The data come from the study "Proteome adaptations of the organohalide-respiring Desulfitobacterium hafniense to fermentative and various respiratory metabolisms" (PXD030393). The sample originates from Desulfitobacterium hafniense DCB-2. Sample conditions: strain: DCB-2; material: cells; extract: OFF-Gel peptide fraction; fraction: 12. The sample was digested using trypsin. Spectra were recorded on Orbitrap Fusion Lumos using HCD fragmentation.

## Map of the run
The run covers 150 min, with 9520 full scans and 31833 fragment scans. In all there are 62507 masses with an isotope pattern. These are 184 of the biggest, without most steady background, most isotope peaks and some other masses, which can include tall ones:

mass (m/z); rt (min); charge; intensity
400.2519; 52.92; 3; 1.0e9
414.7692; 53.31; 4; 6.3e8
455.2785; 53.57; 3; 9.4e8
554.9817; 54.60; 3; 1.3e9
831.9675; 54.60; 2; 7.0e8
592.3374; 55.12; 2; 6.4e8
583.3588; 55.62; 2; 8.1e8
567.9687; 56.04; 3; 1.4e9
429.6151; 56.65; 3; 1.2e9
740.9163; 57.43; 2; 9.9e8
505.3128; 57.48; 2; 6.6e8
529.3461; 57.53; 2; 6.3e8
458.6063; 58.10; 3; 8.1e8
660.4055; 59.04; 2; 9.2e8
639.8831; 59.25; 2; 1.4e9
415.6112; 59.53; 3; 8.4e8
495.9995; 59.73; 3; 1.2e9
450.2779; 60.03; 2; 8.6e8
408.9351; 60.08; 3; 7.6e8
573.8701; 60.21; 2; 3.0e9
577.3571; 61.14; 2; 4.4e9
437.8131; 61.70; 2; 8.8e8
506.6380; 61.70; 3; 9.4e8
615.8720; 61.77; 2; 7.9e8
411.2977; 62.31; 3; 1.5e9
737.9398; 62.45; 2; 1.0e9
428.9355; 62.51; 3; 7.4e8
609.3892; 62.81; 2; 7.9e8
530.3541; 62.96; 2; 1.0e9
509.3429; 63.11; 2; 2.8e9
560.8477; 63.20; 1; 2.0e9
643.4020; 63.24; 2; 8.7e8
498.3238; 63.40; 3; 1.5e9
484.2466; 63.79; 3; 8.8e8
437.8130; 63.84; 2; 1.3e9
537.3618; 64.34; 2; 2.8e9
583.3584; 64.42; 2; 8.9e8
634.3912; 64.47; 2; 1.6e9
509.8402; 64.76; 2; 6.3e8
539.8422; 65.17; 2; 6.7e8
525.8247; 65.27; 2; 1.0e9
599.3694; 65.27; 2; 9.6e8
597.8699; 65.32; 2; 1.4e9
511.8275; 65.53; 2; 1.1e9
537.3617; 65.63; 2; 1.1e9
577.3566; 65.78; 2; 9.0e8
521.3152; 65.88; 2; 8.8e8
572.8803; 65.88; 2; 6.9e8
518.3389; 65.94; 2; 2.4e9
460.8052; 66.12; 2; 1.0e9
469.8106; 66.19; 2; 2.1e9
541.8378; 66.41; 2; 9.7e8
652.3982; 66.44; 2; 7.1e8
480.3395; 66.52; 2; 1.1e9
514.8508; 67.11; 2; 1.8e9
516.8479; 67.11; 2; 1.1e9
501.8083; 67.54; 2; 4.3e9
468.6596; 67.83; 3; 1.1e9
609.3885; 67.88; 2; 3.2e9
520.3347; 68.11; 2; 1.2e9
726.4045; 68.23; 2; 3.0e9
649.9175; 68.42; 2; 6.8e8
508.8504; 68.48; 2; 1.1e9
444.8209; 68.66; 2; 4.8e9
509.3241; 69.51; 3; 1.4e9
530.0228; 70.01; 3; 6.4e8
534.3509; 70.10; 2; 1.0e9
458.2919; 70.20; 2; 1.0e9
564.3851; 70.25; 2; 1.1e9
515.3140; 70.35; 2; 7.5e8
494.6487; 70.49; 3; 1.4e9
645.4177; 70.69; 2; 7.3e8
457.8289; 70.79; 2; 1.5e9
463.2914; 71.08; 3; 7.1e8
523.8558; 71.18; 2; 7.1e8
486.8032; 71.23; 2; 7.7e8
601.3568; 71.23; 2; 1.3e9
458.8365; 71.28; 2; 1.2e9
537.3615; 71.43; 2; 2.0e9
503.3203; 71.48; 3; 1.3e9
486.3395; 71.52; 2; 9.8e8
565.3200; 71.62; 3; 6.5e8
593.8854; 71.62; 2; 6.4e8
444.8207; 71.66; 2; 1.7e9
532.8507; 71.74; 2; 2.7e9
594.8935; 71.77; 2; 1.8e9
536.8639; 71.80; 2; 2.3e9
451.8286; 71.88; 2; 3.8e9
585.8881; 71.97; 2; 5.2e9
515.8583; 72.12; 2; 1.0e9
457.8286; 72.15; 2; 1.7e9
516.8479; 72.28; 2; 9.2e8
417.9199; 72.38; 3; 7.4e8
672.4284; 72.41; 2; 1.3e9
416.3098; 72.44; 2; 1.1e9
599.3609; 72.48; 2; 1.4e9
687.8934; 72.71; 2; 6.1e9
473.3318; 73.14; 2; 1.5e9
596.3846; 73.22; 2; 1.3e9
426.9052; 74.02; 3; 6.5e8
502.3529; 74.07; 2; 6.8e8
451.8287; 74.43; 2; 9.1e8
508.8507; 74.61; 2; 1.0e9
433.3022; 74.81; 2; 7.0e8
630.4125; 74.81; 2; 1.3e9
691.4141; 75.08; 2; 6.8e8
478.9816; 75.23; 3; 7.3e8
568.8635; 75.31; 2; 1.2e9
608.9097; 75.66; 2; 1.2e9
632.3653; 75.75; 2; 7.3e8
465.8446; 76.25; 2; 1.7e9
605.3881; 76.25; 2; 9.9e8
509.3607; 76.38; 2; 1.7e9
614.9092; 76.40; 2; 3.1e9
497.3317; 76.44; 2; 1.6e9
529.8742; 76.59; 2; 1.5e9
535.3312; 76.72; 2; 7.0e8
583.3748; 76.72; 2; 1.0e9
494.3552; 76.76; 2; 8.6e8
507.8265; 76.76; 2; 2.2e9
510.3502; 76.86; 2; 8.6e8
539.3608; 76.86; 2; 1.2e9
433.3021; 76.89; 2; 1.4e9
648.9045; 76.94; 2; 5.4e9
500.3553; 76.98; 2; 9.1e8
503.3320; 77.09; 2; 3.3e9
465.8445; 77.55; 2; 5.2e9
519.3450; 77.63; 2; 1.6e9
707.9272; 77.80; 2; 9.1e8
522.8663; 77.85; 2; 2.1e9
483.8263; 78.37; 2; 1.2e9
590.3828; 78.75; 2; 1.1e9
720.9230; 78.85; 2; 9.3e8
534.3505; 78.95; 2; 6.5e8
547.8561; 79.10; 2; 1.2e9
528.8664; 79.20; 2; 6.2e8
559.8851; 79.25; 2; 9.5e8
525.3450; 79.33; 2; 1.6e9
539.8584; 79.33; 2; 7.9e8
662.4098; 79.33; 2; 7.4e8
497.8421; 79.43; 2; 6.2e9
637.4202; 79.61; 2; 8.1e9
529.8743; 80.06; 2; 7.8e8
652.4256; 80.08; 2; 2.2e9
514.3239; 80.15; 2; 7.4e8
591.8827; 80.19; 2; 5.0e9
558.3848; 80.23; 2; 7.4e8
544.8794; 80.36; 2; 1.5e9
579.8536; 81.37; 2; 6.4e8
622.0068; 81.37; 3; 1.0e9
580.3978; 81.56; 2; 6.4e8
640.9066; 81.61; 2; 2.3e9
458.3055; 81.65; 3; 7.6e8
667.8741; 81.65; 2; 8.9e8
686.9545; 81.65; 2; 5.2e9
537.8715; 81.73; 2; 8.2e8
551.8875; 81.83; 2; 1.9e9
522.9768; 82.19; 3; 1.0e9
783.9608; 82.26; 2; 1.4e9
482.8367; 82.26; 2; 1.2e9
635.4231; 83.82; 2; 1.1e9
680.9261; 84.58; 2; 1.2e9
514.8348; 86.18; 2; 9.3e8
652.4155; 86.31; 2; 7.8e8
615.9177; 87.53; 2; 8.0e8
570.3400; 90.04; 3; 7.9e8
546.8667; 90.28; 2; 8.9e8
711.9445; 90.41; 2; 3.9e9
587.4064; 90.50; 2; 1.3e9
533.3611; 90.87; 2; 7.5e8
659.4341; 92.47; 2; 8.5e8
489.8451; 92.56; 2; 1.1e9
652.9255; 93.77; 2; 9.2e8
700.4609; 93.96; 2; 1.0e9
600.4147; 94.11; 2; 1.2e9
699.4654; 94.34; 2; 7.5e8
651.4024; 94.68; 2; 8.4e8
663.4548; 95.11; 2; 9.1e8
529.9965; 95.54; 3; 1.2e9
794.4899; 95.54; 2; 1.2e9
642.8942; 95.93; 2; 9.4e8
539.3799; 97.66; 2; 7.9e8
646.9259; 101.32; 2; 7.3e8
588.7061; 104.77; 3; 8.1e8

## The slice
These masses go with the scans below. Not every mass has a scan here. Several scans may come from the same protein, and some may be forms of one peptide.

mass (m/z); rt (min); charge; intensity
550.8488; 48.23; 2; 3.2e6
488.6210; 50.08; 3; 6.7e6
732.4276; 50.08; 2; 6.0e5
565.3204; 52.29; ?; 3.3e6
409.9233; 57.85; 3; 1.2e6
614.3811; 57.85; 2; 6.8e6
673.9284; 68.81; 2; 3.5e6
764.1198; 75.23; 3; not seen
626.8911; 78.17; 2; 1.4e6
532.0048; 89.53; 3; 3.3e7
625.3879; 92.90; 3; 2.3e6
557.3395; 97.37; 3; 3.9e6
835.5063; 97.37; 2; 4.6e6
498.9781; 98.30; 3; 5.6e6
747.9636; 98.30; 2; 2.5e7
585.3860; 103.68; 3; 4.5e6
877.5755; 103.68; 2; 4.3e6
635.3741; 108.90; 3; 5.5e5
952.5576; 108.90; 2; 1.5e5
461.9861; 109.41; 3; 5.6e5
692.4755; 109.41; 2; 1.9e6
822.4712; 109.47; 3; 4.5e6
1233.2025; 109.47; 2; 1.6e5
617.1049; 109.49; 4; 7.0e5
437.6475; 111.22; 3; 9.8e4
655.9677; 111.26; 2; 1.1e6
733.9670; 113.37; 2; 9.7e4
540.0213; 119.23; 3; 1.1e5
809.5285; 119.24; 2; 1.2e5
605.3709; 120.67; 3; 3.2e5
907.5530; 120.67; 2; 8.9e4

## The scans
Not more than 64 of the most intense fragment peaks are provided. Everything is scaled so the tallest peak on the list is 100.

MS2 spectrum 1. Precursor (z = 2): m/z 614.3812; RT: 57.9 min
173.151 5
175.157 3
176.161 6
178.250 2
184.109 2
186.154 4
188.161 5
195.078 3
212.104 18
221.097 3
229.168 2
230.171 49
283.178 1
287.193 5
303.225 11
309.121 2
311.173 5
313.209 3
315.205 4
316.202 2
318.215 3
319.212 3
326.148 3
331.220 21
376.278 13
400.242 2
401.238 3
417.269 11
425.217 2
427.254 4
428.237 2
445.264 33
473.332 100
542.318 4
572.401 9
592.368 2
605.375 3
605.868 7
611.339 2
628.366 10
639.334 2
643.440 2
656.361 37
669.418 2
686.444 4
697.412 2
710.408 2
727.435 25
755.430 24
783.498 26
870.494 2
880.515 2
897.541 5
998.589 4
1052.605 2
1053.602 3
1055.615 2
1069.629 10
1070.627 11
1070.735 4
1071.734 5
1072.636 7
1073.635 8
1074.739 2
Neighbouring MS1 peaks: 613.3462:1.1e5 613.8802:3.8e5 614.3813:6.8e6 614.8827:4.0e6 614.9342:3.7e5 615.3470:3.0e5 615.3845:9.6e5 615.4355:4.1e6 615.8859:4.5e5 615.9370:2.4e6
Interpretation: (tmt)-TNPNVPK(tmt) 99%
Protein: Adenylyltransferase (Dhaf_2449, B8FU63)
Assigned peaks: [(184.109, "internal-NP-CO"), (212.104, "internal-NP"), (230.171, "tag ion"), (303.225, "a1"), (311.173, "internal-PNV"), (326.148, "internal-NPN"), (331.220, "b1"), (376.278, "y1"), (417.269, "a2"), (425.217, "internal-NPNV"), (427.254, "b2-H2O"), (428.237, "b2-NH3"), (445.264, "b2"), (473.332, "y2"), (542.318, "b3"), (572.401, "y3"), (605.375, "parent-H2O^2"), (605.868, "parent-NH3^2"), (628.366, "a4"), (639.334, "b4-NH3"), (656.361, "b4"), (669.418, "y4-NH3"), (686.444, "y4"), (727.435, "a5"), (755.430, "b5"), (783.498, "y5"), (880.515, "y6-NH3"), (897.541, "y6")]

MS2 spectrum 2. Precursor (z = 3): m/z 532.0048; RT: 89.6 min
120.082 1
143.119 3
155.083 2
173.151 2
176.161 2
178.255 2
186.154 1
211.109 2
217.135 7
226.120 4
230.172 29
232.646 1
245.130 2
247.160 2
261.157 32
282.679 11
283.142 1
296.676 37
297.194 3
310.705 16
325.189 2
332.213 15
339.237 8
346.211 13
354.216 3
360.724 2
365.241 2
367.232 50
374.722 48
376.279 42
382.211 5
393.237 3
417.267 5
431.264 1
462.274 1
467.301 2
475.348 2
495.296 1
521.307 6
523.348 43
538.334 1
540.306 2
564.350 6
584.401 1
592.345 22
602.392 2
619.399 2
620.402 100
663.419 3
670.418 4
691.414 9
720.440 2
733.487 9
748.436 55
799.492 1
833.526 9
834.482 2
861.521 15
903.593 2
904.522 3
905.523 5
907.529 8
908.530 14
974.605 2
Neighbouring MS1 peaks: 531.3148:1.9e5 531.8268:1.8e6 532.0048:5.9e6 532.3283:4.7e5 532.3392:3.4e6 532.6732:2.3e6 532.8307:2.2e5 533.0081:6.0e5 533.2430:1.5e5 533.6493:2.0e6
Interpretation: (tmt)-HPGAVGILPFK(tmt) 99%
Protein: NUDIX hydrolase (Dhaf_3464, B8FQ21)
Assigned peaks: [(120.082, "F immonium"), (155.083, "internal-PG"), (217.135, "internal-PF-CO"), (226.120, "internal-PGA"), (230.172, "tag ion"), (232.646, "b2^2"), (245.130, "internal-PF"), (261.157, "b3^2"), (296.676, "b4^2"), (310.705, "y3^2"), (325.189, "internal-PGAV"), (339.237, "a1"), (346.211, "b5^2"), (367.232, "b1"), (374.722, "b6^2"), (376.279, "y1"), (382.211, "internal-PGAVG"), (431.264, "b7^2"), (495.296, "internal-PGAVGI"), (521.307, "b3"), (523.348, "y2"), (564.350, "a4"), (592.345, "b4"), (602.392, "y3-H2O"), (620.402, "y3"), (663.419, "a5"), (691.414, "b5"), (720.440, "a6"), (733.487, "y4"), (748.436, "b6"), (833.526, "a7"), (861.521, "b7"), (903.593, "y6"), (974.605, "b8")]

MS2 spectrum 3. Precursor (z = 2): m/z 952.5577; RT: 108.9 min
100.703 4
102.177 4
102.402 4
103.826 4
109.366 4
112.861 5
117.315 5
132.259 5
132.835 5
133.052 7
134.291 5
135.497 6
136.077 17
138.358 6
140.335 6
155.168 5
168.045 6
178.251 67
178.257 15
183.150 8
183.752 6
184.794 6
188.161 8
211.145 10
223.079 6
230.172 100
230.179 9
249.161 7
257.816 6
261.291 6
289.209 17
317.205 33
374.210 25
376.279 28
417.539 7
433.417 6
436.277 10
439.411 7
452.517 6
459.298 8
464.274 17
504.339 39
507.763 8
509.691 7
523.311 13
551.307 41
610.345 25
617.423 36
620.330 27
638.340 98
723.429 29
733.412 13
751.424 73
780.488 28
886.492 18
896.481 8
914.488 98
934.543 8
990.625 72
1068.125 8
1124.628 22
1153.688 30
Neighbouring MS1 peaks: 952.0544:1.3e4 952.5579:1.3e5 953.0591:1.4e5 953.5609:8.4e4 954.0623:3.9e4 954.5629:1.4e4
Interpretation: (tmt)-SFSSIYPLYLQK(tmt) 99%
Protein: DUF2200 domain-containing protein (Dhaf_2891, B8FYJ1)
Assigned peaks: [(136.077, "Y immonium"), (183.150, "internal-PL-CO"), (211.145, "internal-PL"), (230.172, "tag ion"), (289.209, "a1"), (317.205, "b1"), (374.210, "internal-IYP"), (376.279, "y1"), (436.277, "a2"), (464.274, "b2"), (504.339, "y2"), (523.311, "a3"), (551.307, "b3"), (610.345, "a4"), (617.423, "y3"), (620.330, "b4-H2O"), (638.340, "b4"), (723.429, "a5"), (733.412, "b5-H2O"), (751.424, "b5"), (780.488, "y4"), (886.492, "a6"), (896.481, "b6-H2O"), (914.488, "b6"), (990.625, "y6"), (1124.628, "b8"), (1153.688, "y7")]

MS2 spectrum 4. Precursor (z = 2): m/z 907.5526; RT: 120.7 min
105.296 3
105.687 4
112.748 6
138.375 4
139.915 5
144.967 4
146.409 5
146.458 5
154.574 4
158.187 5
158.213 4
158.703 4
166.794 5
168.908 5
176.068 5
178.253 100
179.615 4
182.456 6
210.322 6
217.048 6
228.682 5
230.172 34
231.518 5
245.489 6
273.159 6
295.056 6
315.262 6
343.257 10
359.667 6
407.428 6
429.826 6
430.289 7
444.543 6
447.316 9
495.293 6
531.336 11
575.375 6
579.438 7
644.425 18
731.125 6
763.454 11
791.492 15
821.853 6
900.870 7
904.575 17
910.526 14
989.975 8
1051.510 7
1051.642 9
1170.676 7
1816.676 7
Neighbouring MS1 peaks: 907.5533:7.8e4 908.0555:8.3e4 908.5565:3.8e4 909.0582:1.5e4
Interpretation: (tmt)-LSTLFLFSTQAK(tmt) 99%
Protein: Flagellar motor switch protein FliM (Dhaf_4143, B8FTQ9)
Assigned peaks: [(230.172, "tag ion"), (315.262, "a1"), (343.257, "b1"), (430.289, "b2"), (447.316, "y2"), (531.336, "b3"), (575.375, "y3"), (644.425, "b4"), (763.454, "y5"), (791.492, "b5"), (904.575, "b6"), (910.526, "y6"), (1051.642, "b7"), (1170.676, "y8")]

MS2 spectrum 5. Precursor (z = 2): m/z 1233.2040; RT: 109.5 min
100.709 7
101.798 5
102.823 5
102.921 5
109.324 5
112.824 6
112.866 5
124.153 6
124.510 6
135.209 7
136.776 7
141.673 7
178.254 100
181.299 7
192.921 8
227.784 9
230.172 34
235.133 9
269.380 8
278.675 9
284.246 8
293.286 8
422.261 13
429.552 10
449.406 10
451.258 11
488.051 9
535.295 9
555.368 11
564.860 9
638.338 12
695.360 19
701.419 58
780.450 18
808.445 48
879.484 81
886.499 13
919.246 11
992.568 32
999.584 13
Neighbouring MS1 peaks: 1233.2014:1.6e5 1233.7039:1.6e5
Interpretation: (tmt)-GYTSGLAIPTYIINAPGGGGK(tmt) 90%
Protein: Lysine 2,3-aminomutase YodO family protein (Dhaf_1337, B8G275)
Assigned peaks: [(230.172, "tag ion"), (422.261, "a2"), (638.338, "b4"), (695.360, "b5"), (701.419, "y6"), (780.450, "a6"), (808.445, "b6"), (879.484, "b7"), (886.499, "y8"), (992.568, "b8"), (999.584, "y9")]

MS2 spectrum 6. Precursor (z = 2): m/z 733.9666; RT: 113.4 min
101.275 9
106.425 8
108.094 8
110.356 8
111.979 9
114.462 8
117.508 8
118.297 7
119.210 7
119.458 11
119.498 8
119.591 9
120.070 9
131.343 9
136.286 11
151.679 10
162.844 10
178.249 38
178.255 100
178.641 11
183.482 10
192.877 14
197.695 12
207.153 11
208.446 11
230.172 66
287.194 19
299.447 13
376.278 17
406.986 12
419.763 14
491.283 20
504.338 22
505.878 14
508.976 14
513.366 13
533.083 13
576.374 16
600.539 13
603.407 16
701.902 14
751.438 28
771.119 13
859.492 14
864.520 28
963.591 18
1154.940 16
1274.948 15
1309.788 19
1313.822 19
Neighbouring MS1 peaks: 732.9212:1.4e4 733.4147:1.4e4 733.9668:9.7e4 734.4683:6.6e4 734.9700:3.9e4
Interpretation: (tmt)-GFGLFLVQK(tmt) 90%
Protein: histidine kinase (Dhaf_4311, B8FUP6)
Assigned peaks: [(230.172, "tag ion"), (287.194, "b1"), (376.278, "y1"), (491.283, "b3"), (504.338, "y2"), (603.407, "y3"), (751.438, "b5"), (864.520, "b6"), (963.591, "b7")]

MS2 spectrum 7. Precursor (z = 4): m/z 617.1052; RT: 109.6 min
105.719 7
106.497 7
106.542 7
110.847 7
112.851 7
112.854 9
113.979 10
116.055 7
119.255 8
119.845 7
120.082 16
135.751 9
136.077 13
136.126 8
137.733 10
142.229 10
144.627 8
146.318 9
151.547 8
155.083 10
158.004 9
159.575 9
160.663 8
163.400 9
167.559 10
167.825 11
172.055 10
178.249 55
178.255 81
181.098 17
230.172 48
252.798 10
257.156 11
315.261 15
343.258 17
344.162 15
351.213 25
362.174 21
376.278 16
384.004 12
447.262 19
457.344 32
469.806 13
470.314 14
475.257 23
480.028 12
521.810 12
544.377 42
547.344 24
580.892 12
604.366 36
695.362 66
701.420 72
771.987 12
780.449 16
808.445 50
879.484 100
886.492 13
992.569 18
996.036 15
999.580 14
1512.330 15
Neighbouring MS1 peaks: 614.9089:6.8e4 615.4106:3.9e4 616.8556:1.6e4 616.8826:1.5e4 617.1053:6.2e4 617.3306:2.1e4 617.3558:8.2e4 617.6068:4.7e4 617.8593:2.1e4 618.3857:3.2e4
The same neutral mass as scan 5, at another charge and at about the same time. Recurring here: that scan's b5, b6, b7, b8, y6 and y9.
Interpretation: (tmt)-GYTSGLAIPTYIINAPGGGGK(tmt) 99%
Protein: Lysine 2,3-aminomutase YodO family protein (Dhaf_1337, B8G275)
Assigned peaks: [(136.077, "Y immonium"), (230.172, "tag ion"), (344.162, "internal-PTY-H2O"), (351.213, "y6^2"), (362.174, "internal-PTY"), (376.278, "y1"), (475.257, "internal-IPTY"), (547.344, "y4"), (604.366, "y5"), (695.362, "b5"), (701.420, "y6"), (780.449, "a6"), (808.445, "b6"), (879.484, "b7"), (992.569, "b8"), (999.580, "y9")]

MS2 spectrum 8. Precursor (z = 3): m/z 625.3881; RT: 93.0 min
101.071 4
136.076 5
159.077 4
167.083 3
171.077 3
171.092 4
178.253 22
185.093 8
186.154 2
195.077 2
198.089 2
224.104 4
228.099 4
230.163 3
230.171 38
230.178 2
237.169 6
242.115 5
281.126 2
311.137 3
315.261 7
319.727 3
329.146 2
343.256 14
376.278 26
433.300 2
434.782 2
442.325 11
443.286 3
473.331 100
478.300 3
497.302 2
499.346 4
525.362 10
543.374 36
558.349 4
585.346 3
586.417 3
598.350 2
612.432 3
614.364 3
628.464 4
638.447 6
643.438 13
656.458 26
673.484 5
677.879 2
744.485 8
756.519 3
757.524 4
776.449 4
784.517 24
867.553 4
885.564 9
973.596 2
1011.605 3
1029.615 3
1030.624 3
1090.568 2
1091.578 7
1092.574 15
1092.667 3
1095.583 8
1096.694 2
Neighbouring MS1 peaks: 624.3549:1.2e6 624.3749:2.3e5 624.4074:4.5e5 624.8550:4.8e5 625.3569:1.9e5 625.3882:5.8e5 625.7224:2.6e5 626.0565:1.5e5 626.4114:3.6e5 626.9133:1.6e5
Interpretation: (tmt)-IVTLQTSGTTGLPK(tmt) 99%
Protein: AMP-dependent synthetase/ligase domain-containing protein (Dhaf_3140, B8G0A2)
Assigned peaks: [(101.071, "Q immonium"), (159.077, "internal-GT"), (230.171, "tag ion"), (237.169, "y2^2"), (315.261, "a1"), (343.256, "b1"), (376.278, "y1"), (442.325, "b2"), (473.331, "y2"), (525.362, "b3-H2O"), (543.374, "b3"), (586.417, "y3"), (628.464, "a4"), (638.447, "b4-H2O"), (643.438, "y4"), (656.458, "b4"), (744.485, "y5"), (756.519, "a5"), (784.517, "b5"), (867.553, "b6-H2O"), (885.564, "b6"), (1011.605, "b8-H2O"), (1029.615, "b8"), (1030.624, "b8 13C")]

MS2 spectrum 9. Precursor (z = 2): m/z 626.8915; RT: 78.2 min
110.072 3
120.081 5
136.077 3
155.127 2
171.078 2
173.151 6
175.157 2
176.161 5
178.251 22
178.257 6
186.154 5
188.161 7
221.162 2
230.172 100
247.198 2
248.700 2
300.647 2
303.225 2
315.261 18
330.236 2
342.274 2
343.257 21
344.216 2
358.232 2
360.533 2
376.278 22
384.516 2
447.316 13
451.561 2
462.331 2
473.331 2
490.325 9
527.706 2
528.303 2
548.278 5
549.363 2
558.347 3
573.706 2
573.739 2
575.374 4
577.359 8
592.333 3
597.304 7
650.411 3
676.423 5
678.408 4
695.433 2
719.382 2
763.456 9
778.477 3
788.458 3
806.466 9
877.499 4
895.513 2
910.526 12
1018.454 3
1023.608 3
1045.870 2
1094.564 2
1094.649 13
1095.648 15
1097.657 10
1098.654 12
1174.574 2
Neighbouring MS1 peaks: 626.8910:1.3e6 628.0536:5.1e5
Compared with scan 4, this peptide measures about 561.32 Da lighter. Recurring here: scan 4's b1, y2, y3, y5 and y6. Moved by the same mass: scan 4's b7 to 490.325 (b2 here).
Interpretation: (tmt)-LFSTQAK(tmt) 99%
Protein: Flagellar motor switch protein FliM (Dhaf_4143, B8FTQ9)
Assigned peaks: [(120.081, "F immonium"), (230.172, "tag ion"), (315.261, "a1"), (343.257, "b1"), (376.278, "y1"), (447.316, "y2"), (462.331, "a2"), (490.325, "b2"), (549.363, "a3"), (558.347, "y3-NH3"), (575.374, "y3"), (577.359, "b3"), (650.411, "a4"), (676.423, "y4"), (678.408, "b4"), (763.456, "y5"), (778.477, "a5"), (788.458, "b5-H2O"), (806.466, "b5"), (877.499, "b6"), (910.526, "y6")]

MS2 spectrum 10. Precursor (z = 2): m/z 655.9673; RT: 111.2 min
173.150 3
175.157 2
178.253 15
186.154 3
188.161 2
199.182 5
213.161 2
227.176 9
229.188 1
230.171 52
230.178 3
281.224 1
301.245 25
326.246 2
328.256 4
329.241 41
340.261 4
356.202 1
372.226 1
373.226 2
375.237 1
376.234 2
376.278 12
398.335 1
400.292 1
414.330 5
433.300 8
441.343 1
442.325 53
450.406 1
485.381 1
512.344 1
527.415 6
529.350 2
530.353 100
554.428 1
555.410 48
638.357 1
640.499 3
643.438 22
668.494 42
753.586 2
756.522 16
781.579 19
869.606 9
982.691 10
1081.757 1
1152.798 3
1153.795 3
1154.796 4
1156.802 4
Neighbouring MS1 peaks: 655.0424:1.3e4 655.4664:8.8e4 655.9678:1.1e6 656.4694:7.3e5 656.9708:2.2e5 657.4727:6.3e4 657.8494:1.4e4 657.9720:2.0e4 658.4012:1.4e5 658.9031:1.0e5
Interpretation: (tmt)-VLILLPGK(tmt) 99%
Protein: AMP-dependent synthetase/ligase domain-containing protein (Dhaf_3140, B8G0A2)
Assigned peaks: [(199.182, "internal-LI-CO"), (227.176, "internal-LI"), (230.171, "tag ion"), (301.245, "a1"), (329.241, "b1"), (340.261, "internal-LIL"), (376.278, "y1"), (414.330, "a2"), (433.300, "y2"), (442.325, "b2"), (512.344, "y3-H2O"), (527.415, "a3"), (530.353, "y3"), (555.410, "b3"), (640.499, "a4"), (643.438, "y4"), (668.494, "b4"), (753.586, "a5"), (756.522, "y5"), (781.579, "b5"), (869.606, "y6"), (982.691, "y7")]

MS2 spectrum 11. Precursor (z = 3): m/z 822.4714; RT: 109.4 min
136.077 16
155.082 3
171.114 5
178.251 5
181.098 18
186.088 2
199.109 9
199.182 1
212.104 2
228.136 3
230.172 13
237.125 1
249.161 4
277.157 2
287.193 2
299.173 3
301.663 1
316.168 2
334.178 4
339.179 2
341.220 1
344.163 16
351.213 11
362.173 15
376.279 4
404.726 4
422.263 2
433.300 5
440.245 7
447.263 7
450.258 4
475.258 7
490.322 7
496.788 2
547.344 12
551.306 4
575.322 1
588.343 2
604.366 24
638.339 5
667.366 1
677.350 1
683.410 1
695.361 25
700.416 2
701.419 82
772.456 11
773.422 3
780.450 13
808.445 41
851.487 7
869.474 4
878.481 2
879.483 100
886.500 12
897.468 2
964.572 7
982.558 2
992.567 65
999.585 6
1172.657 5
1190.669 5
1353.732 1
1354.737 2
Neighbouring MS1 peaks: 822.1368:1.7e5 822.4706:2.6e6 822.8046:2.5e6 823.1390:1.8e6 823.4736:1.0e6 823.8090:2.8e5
Same neutral mass as scan 7, in a different charge state and at about the same time. Shared peaks include that scan's b7, b8, y1, y4, y5, y6, y6^2 and y9.
Interpretation: (tmt)-GYTSGLAIPTYIINAPGGGGK(tmt) 99%
Protein: Lysine 2,3-aminomutase YodO family protein (Dhaf_1337, B8G275)
Assigned peaks: [(136.077, "Y immonium"), (155.082, "internal-PG"), (171.114, "internal-GL"), (181.098, "internal-PT-H2O"), (186.088, "internal-NA"), (199.109, "internal-PT"), (212.104, "internal-PGG"), (228.136, "internal-IN"), (230.172, "tag ion"), (249.161, "internal-YI-CO"), (277.157, "internal-YI"), (287.193, "b1"), (299.173, "internal-INA"), (341.220, "internal-IIN"), (344.163, "internal-PTY-H2O"), (351.213, "y6^2"), (362.173, "internal-PTY"), (376.279, "y1"), (422.263, "a2"), (433.300, "y2"), (450.258, "b2"), (475.258, "internal-IPTY"), (490.322, "y3"), (547.344, "y4"), (551.306, "b3"), (588.343, "internal-PTYII"), (604.366, "y5"), (638.339, "b4"), (667.366, "a5"), (677.350, "b5-H2O"), (695.361, "b5"), (701.419, "y6"), (772.456, "y7"), (780.450, "a6"), (808.445, "b6"), (851.487, "a7"), (869.474, "y8-NH3"), (879.483, "b7"), (886.500, "y8"), (964.572, "a8"), (982.558, "y9-NH3"), (992.567, "b8"), (999.585, "y9"), (1172.657, "b10-H2O"), (1190.669, "b10"), (1353.732, "b11"), (1354.737, "b11 13C")]

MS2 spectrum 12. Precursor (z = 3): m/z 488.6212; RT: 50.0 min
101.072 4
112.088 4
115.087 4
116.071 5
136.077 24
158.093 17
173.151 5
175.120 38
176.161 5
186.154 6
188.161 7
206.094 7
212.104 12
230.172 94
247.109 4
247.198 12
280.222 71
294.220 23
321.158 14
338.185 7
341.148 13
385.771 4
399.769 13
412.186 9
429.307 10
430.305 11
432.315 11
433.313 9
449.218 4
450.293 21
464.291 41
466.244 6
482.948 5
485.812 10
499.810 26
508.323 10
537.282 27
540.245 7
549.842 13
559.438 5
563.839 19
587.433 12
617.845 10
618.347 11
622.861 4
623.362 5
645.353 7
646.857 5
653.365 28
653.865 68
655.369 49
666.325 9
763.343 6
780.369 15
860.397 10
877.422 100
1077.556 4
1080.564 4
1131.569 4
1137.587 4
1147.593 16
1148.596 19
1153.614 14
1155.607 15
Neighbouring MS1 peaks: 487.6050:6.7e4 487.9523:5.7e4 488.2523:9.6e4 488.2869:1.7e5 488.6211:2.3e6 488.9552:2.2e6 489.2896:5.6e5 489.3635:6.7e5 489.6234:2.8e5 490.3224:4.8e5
Interpretation: (tmt)-K(tmt)PNEAQYR 99%
Protein: Adenylyltransferase (Dhaf_2449, B8FU63)
Assigned peaks: [(101.072, "Q immonium"), (112.088, "R-NH3 immonium"), (136.077, "Y immonium"), (158.093, "y1-NH3"), (175.120, "y1"), (230.172, "tag ion"), (294.220, "b1^2"), (321.158, "y2-NH3"), (338.185, "y2"), (341.148, "internal-PNE"), (399.769, "b3^2"), (412.186, "internal-PNEA"), (449.218, "y3-NH3"), (464.291, "b4^2"), (466.244, "y3"), (482.948, "parent-NH3^3"), (499.810, "b5^2"), (537.282, "y4"), (540.245, "internal-PNEAQ"), (559.438, "a1"), (563.839, "b6^2"), (587.433, "b1"), (666.325, "y5"), (763.343, "y6-NH3"), (780.369, "y6"), (860.397, "y7-NH3"), (877.422, "y7")]

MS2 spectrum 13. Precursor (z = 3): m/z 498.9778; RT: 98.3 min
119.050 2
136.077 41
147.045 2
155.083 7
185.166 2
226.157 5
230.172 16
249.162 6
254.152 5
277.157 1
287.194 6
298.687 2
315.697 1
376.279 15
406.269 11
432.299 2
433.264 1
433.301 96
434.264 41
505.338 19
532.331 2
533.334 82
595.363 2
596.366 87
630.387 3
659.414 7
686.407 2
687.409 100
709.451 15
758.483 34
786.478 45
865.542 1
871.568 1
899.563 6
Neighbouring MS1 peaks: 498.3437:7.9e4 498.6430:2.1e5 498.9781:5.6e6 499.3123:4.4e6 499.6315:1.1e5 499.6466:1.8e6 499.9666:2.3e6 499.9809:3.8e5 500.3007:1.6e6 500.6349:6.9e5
Interpretation: (tmt)-GFVPGVIYGK(tmt) 99%
Protein: Large ribosomal subunit protein bL25 (rplY, B8FW28)
Assigned peaks: [(136.077, "Y immonium"), (155.083, "internal-PG"), (230.172, "tag ion"), (249.162, "internal-IY-CO"), (254.152, "internal-VPG"), (277.157, "internal-IY"), (287.194, "b1"), (298.687, "y3^2"), (376.279, "y1"), (406.269, "a2"), (433.301, "y2"), (434.264, "b2"), (505.338, "a3"), (533.334, "b3"), (596.366, "y3"), (630.387, "b4"), (659.414, "a5"), (687.409, "b5"), (709.451, "y4"), (758.483, "a6"), (786.478, "b6"), (865.542, "y6"), (871.568, "a7"), (899.563, "b7")]

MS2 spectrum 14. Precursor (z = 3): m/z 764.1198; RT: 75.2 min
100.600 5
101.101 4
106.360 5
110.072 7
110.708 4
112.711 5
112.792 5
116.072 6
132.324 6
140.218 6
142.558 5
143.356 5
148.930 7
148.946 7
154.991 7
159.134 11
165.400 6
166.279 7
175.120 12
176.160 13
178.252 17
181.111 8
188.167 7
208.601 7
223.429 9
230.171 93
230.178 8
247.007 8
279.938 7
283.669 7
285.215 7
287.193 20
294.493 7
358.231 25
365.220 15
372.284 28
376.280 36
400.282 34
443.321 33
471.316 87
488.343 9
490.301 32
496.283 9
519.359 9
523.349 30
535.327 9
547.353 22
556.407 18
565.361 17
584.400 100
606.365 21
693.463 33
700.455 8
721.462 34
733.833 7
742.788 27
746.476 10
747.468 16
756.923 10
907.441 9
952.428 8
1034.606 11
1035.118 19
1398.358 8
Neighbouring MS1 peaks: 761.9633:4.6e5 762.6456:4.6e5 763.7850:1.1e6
Interpretation: no reliable match

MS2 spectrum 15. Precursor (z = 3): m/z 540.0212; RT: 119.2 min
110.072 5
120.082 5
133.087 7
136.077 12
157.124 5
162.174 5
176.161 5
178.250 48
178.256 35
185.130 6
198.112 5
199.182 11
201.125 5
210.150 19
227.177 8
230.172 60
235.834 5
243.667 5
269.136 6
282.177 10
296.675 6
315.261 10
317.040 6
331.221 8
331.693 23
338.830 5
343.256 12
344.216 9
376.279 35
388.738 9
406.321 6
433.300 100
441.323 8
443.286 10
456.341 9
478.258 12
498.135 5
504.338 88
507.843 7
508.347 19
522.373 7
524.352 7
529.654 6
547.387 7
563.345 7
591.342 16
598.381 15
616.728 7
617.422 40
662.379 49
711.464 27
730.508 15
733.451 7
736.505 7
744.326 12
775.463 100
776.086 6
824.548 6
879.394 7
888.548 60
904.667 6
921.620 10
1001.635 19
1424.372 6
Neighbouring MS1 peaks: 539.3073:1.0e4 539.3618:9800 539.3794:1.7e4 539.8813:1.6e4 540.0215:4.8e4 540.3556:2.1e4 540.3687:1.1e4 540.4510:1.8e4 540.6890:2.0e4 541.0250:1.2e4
Interpretation: (tmt)-TM(ox)LAIILLAGK(tmt) 99%
Protein: NUDIX hydrolase (Dhaf_3464, B8FQ21)
Assigned peaks: [(185.130, "internal-LA"), (199.182, "internal-II-CO"), (227.177, "internal-II"), (230.172, "tag ion"), (331.221, "b1"), (376.279, "y1"), (433.300, "y2"), (478.258, "b2"), (504.338, "y3"), (563.345, "a3"), (591.342, "b3"), (598.381, "b4-CH4SO"), (617.422, "y4"), (662.379, "b4"), (711.464, "b5-CH4SO"), (730.508, "y5"), (775.463, "b5"), (824.548, "b6-CH4SO"), (888.548, "b6"), (1001.635, "b7")]

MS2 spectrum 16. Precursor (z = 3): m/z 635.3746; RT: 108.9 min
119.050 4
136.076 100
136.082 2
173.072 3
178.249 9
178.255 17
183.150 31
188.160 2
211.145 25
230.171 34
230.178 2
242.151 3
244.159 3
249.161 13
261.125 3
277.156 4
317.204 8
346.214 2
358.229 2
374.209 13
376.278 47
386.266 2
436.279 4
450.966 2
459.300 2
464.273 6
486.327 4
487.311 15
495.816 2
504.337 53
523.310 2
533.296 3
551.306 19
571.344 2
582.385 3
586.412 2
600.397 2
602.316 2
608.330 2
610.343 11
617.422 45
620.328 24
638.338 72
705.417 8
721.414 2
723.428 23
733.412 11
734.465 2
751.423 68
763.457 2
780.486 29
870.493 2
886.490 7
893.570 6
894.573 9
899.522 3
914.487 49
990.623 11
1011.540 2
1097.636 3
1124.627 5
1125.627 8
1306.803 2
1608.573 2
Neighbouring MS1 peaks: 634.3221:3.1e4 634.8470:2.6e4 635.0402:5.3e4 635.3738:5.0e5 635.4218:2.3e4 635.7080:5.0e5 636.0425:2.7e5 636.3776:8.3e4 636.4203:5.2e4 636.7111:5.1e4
Same neutral mass as scan 3, in a different charge state and at about the same time. Shared peaks include that scan's b5, b6, b8, y1, y2, y3, y4 and y6.
Interpretation: (tmt)-SFSSIYPLYLQK(tmt) 99%
Protein: DUF2200 domain-containing protein (Dhaf_2891, B8FYJ1)
Assigned peaks: [(136.076, "Y immonium"), (183.150, "internal-PL-CO"), (211.145, "internal-PL"), (230.171, "tag ion"), (242.151, "internal-LQ"), (244.159, "y2-NH3^2"), (249.161, "internal-IY-CO"), (261.125, "internal-YP"), (277.156, "internal-IY"), (317.204, "b1"), (374.209, "internal-IYP"), (376.278, "y1"), (436.279, "a2"), (464.273, "b2"), (486.327, "y2-H2O"), (487.311, "y2-NH3"), (495.816, "y6^2"), (504.337, "y2"), (523.310, "a3"), (533.296, "b3-H2O"), (551.306, "b3"), (600.397, "y3-NH3"), (610.343, "a4"), (617.422, "y3"), (620.328, "b4-H2O"), (638.338, "b4"), (723.428, "a5"), (733.412, "b5-H2O"), (751.423, "b5"), (763.457, "y4-NH3"), (780.486, "y4"), (886.490, "a6"), (893.570, "y5"), (914.487, "b6"), (990.623, "y6"), (1011.540, "b7"), (1124.627, "b8")]

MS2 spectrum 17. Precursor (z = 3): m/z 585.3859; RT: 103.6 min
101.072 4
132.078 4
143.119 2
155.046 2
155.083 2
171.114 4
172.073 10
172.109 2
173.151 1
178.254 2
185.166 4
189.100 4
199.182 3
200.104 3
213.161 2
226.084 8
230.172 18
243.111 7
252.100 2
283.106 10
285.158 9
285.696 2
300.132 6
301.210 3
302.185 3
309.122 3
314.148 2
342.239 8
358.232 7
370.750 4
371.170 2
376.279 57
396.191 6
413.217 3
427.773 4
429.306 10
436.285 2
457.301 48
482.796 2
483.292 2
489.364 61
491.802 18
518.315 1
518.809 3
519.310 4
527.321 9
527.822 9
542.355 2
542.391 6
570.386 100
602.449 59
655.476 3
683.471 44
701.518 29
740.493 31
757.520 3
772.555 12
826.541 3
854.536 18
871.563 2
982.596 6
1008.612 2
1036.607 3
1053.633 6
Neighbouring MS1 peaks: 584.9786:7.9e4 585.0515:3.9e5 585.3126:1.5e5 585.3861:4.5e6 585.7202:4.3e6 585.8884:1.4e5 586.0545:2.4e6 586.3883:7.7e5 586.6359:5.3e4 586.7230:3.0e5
Interpretation: (tmt)-AGVILGNQAVLLK(tmt) 99%
Protein: Lysine 2,3-aminomutase YodO family protein (Dhaf_1337, B8G275)
Assigned peaks: [(101.072, "Q immonium"), (143.119, "internal-LG-CO"), (171.114, "internal-LG"), (172.073, "internal-GN"), (172.109, "internal-QA-CO"), (185.166, "internal-VI-CO"), (200.104, "internal-QA"), (213.161, "internal-VI"), (230.172, "tag ion"), (243.111, "internal-NQ"), (285.158, "internal-LGN"), (300.132, "internal-GNQ"), (301.210, "b1"), (314.148, "internal-NQA"), (358.232, "b2"), (371.170, "internal-GNQA"), (376.279, "y1"), (413.217, "internal-LGNQ"), (429.306, "a3"), (457.301, "b3"), (489.364, "y2"), (542.391, "a4"), (570.386, "b4"), (602.449, "y3"), (655.476, "a5"), (683.471, "b5"), (701.518, "y4"), (740.493, "b6"), (772.555, "y5"), (826.541, "a7"), (854.536, "b7"), (982.596, "b8"), (1036.607, "b9-NH3"), (1053.633, "b9")]

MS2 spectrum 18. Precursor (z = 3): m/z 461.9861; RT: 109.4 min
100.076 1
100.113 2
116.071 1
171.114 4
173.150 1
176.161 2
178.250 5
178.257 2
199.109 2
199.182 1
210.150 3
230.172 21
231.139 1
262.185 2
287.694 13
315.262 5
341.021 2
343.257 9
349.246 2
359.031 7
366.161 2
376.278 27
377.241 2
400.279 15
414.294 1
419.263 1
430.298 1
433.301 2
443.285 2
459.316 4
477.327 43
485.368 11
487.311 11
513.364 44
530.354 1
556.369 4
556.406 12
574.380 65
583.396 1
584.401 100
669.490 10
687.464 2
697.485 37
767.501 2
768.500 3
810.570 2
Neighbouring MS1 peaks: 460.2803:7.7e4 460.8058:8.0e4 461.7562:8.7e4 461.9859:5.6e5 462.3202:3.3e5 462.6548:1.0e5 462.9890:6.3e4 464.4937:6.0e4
Interpretation: (tmt)-LGLALLPTK(tmt) 99%
Protein: Transcriptional regulator, LysR family (Dhaf_0898, B8FY74)
Assigned peaks: [(171.114, "internal-GL"), (199.109, "internal-PT"), (230.172, "tag ion"), (287.694, "y3^2"), (315.262, "a1"), (343.257, "b1"), (376.278, "y1"), (400.279, "b2"), (459.316, "y2-H2O"), (477.327, "y2"), (485.368, "a3"), (513.364, "b3"), (556.369, "y3-H2O"), (556.406, "a4"), (574.380, "y3"), (584.401, "b4"), (669.490, "a5"), (687.464, "y4"), (697.485, "b5"), (810.570, "b6")]

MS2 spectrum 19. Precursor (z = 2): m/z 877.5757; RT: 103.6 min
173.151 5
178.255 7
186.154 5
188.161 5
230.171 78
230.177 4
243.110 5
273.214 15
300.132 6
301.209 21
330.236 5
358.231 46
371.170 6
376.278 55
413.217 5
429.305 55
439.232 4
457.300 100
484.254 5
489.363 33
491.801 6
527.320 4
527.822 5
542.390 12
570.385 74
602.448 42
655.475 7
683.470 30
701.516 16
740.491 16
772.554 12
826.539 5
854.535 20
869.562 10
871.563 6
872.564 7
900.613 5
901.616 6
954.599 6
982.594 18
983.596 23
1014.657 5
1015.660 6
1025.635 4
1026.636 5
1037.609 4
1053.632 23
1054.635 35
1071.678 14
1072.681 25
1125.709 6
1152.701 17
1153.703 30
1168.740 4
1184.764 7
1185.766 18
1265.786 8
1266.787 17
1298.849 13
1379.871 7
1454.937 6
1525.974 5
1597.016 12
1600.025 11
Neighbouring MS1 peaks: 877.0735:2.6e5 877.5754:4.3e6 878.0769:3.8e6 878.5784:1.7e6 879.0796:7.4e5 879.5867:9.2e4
Same neutral mass as scan 17, at another charge and at about the same time. Shared peaks include that scan's b7, b8, b9, y1, y2, y3, y4 and y5.
Interpretation: (tmt)-AGVILGNQAVLLK(tmt) 99%
Protein: Lysine 2,3-aminomutase YodO family protein (Dhaf_1337, B8G275)
Assigned peaks: [(230.171, "tag ion"), (243.110, "internal-NQ"), (273.214, "a1"), (300.132, "internal-GNQ"), (301.209, "b1"), (330.236, "a2"), (358.231, "b2"), (371.170, "internal-GNQA"), (376.278, "y1"), (413.217, "internal-LGNQ"), (429.305, "a3"), (457.300, "b3"), (489.363, "y2"), (542.390, "a4"), (570.385, "b4"), (602.448, "y3"), (655.475, "a5"), (683.470, "b5"), (701.516, "y4"), (740.491, "b6"), (772.554, "y5"), (826.539, "a7"), (854.535, "b7"), (900.613, "y6"), (954.599, "a8"), (982.594, "b8"), (1014.657, "y7"), (1015.660, "y7 13C"), (1025.635, "a9"), (1026.636, "a9 13C"), (1053.632, "b9"), (1071.678, "y8"), (1152.701, "b10"), (1184.764, "y9"), (1265.786, "b11")]

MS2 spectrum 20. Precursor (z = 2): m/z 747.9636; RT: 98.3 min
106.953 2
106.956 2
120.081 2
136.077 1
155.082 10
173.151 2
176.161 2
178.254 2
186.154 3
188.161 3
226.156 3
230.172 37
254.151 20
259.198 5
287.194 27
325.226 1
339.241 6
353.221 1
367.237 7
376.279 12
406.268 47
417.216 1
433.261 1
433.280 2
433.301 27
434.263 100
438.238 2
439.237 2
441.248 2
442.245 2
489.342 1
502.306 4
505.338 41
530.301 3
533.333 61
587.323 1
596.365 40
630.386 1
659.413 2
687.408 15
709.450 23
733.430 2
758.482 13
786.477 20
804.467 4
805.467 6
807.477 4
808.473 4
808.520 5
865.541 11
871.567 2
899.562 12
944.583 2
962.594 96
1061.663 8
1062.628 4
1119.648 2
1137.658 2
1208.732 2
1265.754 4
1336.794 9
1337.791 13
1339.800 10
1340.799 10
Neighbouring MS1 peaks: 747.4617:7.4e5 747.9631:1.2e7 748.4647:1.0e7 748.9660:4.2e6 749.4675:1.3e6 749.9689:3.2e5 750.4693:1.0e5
The same neutral mass as scan 13, in a different charge state and at about the same time. Recurring here: scan 13's b5, b6, b7, y1, y2, y3, y4 and y6.
Interpretation: (tmt)-GFVPGVIYGK(tmt) 99%
Protein: Large ribosomal subunit protein bL25 (rplY, B8FW28)
Assigned peaks: [(120.081, "F immonium"), (136.077, "Y immonium"), (155.082, "internal-PG"), (230.172, "tag ion"), (254.151, "internal-VPG"), (259.198, "a1"), (287.194, "b1"), (353.221, "internal-VPGV"), (367.237, "internal-PGVI"), (376.279, "y1"), (406.268, "a2"), (433.301, "y2"), (434.263, "b2"), (505.338, "a3"), (530.301, "internal-PGVIY"), (533.333, "b3"), (587.323, "internal-PGVIYG"), (596.365, "y3"), (630.386, "b4"), (659.413, "a5"), (687.408, "b5"), (709.450, "y4"), (758.482, "a6"), (786.477, "b6"), (808.520, "y5"), (865.541, "y6"), (871.567, "a7"), (899.562, "b7"), (962.594, "y7"), (1061.663, "y8"), (1062.628, "b8"), (1119.648, "b9"), (1208.732, "y9")]

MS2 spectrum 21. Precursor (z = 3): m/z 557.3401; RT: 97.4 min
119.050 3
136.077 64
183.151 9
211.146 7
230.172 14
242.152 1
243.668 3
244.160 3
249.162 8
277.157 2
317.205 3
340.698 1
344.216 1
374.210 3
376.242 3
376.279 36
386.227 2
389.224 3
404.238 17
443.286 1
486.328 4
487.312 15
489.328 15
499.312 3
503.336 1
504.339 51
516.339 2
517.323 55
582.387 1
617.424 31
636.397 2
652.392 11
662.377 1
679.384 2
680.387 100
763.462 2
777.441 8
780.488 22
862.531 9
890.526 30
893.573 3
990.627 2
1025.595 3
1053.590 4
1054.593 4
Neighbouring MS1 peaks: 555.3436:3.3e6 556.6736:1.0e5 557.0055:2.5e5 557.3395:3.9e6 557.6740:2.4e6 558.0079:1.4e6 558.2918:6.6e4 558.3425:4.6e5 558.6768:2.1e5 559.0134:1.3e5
Compared with scan 3, this peptide measures about 234.10 Da lighter. The peaks in common include scan 3's b1, y1, y2, y3, y4 and y6. Shifted by that mass: scan 3's b4 to 404.238 (b2 here), b5 to 517.323 (b3 here), b6 to 680.387 (b4 here), b8 to 890.526 (b6 here).
Interpretation: (tmt)-SSIYPLYLQK(tmt) 99%
Protein: DUF2200 domain-containing protein (Dhaf_2891, B8FYJ1)
Assigned peaks: [(136.077, "Y immonium"), (183.151, "internal-PL-CO"), (211.146, "internal-PL"), (230.172, "tag ion"), (242.152, "internal-LQ"), (244.160, "y2-NH3^2"), (249.162, "internal-IY-CO"), (277.157, "internal-IY"), (317.205, "b1"), (374.210, "internal-IYP"), (376.242, "a2"), (376.279, "y1"), (386.227, "b2-H2O"), (404.238, "b2"), (486.328, "y2-H2O"), (487.312, "y2-NH3"), (489.328, "a3"), (499.312, "b3-H2O"), (504.339, "y2"), (517.323, "b3"), (617.424, "y3"), (652.392, "a4"), (662.377, "b4-H2O"), (680.387, "b4"), (763.462, "y4-NH3"), (777.441, "b5"), (780.488, "y4"), (862.531, "a6"), (890.526, "b6"), (893.573, "y5"), (990.627, "y6"), (1025.595, "a7"), (1053.590, "b7"), (1054.593, "b7 13C")]

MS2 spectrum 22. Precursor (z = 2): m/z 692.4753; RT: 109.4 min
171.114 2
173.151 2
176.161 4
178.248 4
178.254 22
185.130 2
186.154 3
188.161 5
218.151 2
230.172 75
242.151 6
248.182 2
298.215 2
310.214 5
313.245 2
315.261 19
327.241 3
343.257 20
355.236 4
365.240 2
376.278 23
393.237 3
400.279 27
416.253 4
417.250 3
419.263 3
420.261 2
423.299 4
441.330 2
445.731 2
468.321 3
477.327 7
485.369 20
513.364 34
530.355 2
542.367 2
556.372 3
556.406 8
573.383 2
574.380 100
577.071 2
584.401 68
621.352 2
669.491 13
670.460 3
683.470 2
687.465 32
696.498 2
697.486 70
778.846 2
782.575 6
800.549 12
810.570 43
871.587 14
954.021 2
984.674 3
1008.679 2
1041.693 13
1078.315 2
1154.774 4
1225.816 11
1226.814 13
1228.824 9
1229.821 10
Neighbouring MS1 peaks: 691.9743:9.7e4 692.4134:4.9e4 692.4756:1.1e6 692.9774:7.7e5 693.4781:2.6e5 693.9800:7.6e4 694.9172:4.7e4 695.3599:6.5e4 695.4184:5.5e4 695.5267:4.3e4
The same neutral mass as scan 18, at another charge and at about the same time. The peaks in common include that scan's b3, b4, b5, b6, y1, y2, y3 and y4.
Interpretation: (tmt)-LGLALLPTK(tmt) 99%
Protein: Transcriptional regulator, LysR family (Dhaf_0898, B8FY74)
Assigned peaks: [(171.114, "internal-GL"), (185.130, "internal-LA"), (230.172, "tag ion"), (242.151, "internal-GLA"), (298.215, "internal-LAL"), (315.261, "a1"), (343.257, "b1"), (355.236, "internal-GLAL"), (376.278, "y1"), (400.279, "b2"), (477.327, "y2"), (485.369, "a3"), (513.364, "b3"), (556.372, "y3-H2O"), (556.406, "a4"), (574.380, "y3"), (584.401, "b4"), (669.491, "a5"), (683.470, "parent-H2O^2"), (687.465, "y4"), (697.486, "b5"), (782.575, "a6"), (800.549, "y5"), (810.570, "b6"), (871.587, "y6"), (984.674, "y7"), (1008.679, "b8"), (1041.693, "y8")]

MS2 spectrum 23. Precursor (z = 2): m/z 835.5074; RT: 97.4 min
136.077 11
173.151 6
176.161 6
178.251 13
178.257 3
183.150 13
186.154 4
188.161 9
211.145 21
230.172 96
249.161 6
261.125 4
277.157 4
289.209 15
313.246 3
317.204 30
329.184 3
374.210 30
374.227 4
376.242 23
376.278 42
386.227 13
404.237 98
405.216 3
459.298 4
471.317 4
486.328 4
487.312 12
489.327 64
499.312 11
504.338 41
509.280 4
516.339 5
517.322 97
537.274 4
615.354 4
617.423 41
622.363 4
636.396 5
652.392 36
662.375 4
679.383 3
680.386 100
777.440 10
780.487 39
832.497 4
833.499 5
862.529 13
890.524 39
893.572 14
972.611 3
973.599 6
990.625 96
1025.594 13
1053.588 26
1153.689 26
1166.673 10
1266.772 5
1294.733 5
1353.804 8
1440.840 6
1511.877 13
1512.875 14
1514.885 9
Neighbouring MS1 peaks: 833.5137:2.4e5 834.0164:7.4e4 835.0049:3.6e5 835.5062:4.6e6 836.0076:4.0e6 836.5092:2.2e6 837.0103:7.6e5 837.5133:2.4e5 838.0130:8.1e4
Same neutral mass as scan 21, at another charge and at about the same time. Recurring here: scan 21's b6, b7, y1, y2, y3, y4, y5 and y6.
Interpretation: (tmt)-SSIYPLYLQK(tmt) 99%
Protein: DUF2200 domain-containing protein (Dhaf_2891, B8FYJ1)
Assigned peaks: [(136.077, "Y immonium"), (183.150, "internal-PL-CO"), (211.145, "internal-PL"), (230.172, "tag ion"), (249.161, "internal-IY-CO"), (261.125, "internal-YP"), (277.157, "internal-IY"), (289.209, "a1"), (317.204, "b1"), (374.210, "internal-IYP"), (376.242, "a2"), (376.278, "y1"), (386.227, "b2-H2O"), (404.237, "b2"), (405.216, "internal-YLQ"), (486.328, "y2-H2O"), (487.312, "y2-NH3"), (489.327, "a3"), (499.312, "b3-H2O"), (504.338, "y2"), (517.322, "b3"), (537.274, "internal-YPLY"), (615.354, "internal-PLYLQ"), (617.423, "y3"), (652.392, "a4"), (662.375, "b4-H2O"), (680.386, "b4"), (777.440, "b5"), (780.487, "y4"), (862.529, "a6"), (890.524, "b6"), (893.572, "y5"), (973.599, "y6-NH3"), (990.625, "y6"), (1025.594, "a7"), (1053.588, "b7"), (1153.689, "y7"), (1166.673, "b8"), (1266.772, "y8"), (1294.733, "b9"), (1353.804, "y9")]

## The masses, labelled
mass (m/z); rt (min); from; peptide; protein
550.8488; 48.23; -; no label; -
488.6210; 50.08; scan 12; (tmt)-K(tmt)PNEAQYR; Adenylyltransferase (B8FU63)
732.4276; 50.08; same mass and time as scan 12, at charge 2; (tmt)-K(tmt)PNEAQYR; Adenylyltransferase (B8FU63)
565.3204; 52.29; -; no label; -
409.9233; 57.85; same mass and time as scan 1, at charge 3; (tmt)-TNPNVPK(tmt); Adenylyltransferase (B8FU63)
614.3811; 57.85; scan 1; (tmt)-TNPNVPK(tmt); Adenylyltransferase (B8FU63)
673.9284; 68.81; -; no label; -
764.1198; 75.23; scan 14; no label; -
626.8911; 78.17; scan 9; (tmt)-LFSTQAK(tmt); Flagellar motor switch protein FliM (B8FTQ9)
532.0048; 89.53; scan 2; (tmt)-HPGAVGILPFK(tmt); NUDIX hydrolase (B8FQ21)
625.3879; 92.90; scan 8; (tmt)-IVTLQTSGTTGLPK(tmt); AMP-dependent synthetase/ligase domain-containing protein (B8G0A2)
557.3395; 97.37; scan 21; (tmt)-SSIYPLYLQK(tmt); DUF2200 domain-containing protein (B8FYJ1)
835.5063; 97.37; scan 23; (tmt)-SSIYPLYLQK(tmt); DUF2200 domain-containing protein (B8FYJ1)
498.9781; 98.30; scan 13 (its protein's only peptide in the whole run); (tmt)-GFVPGVIYGK(tmt); rplY (rests on one peptide)
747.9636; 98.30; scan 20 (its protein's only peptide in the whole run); (tmt)-GFVPGVIYGK(tmt); rplY (rests on one peptide)
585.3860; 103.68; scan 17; (tmt)-AGVILGNQAVLLK(tmt); Lysine 2,3-aminomutase YodO family protein (B8G275)
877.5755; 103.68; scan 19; (tmt)-AGVILGNQAVLLK(tmt); Lysine 2,3-aminomutase YodO family protein (B8G275)
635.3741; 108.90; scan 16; (tmt)-SFSSIYPLYLQK(tmt); DUF2200 domain-containing protein (B8FYJ1)
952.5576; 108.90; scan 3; (tmt)-SFSSIYPLYLQK(tmt); DUF2200 domain-containing protein (B8FYJ1)
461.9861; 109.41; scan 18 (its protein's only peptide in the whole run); (tmt)-LGLALLPTK(tmt); Transcriptional regulator, LysR family (B8FY74) (rests on one peptide)
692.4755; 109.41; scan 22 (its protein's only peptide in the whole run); (tmt)-LGLALLPTK(tmt); Transcriptional regulator, LysR family (B8FY74) (rests on one peptide)
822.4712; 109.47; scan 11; (tmt)-GYTSGLAIPTYIINAPGGGGK(tmt); Lysine 2,3-aminomutase YodO family protein (B8G275)
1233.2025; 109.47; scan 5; (tmt)-GYTSGLAIPTYIINAPGGGGK(tmt); Lysine 2,3-aminomutase YodO family protein (B8G275)
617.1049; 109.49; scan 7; (tmt)-GYTSGLAIPTYIINAPGGGGK(tmt); Lysine 2,3-aminomutase YodO family protein (B8G275)
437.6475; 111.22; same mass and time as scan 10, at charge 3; (tmt)-VLILLPGK(tmt); AMP-dependent synthetase/ligase domain-containing protein (B8G0A2)
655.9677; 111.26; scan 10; (tmt)-VLILLPGK(tmt); AMP-dependent synthetase/ligase domain-containing protein (B8G0A2)
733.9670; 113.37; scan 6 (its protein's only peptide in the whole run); (tmt)-GFGLFLVQK(tmt); histidine kinase (B8FUP6) (rests on one peptide)
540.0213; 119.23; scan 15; (tmt)-TM(ox)LAIILLAGK(tmt); NUDIX hydrolase (B8FQ21)
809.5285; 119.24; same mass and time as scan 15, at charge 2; (tmt)-TM(ox)LAIILLAGK(tmt); NUDIX hydrolase (B8FQ21)
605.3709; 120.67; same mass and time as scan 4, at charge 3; (tmt)-LSTLFLFSTQAK(tmt); Flagellar motor switch protein FliM (B8FTQ9)
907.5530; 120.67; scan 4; (tmt)-LSTLFLFSTQAK(tmt); Flagellar motor switch protein FliM (B8FTQ9)

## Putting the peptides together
- Scans 1 and 12: 2 peptides of Adenylyltransferase (Dhaf_2449, B8FU63). These scans cover residues 31-37 and 148-155 of its 289 residues.
- Scans 2 and 15: 2 peptides of NUDIX hydrolase (Dhaf_3464, B8FQ21). These scans cover residues 56-66 and 178-188 of its 190 residues.
- Scans 3, 16, 21 and 23: 2 peptides of DUF2200 domain-containing protein (Dhaf_2891, B8FYJ1). These scans cover residues 10-21 of its 116 residues.
- Scans 4 and 9: 2 peptides of Flagellar motor switch protein FliM (Dhaf_4143, B8FTQ9). These scans cover residues 229-240 of its 331 residues.
- Scans 5, 7, 11, 17 and 19: 2 peptides of Lysine 2,3-aminomutase YodO family protein (Dhaf_1337, B8G275). These scans cover residues 296-308 and 362-382 of its 413 residues.
- Scans 8 and 10: 2 peptides of AMP-dependent synthetase/ligase domain-containing protein (Dhaf_3140, B8G0A2). These scans cover residues 101-114 and 144-151 of its 447 residues.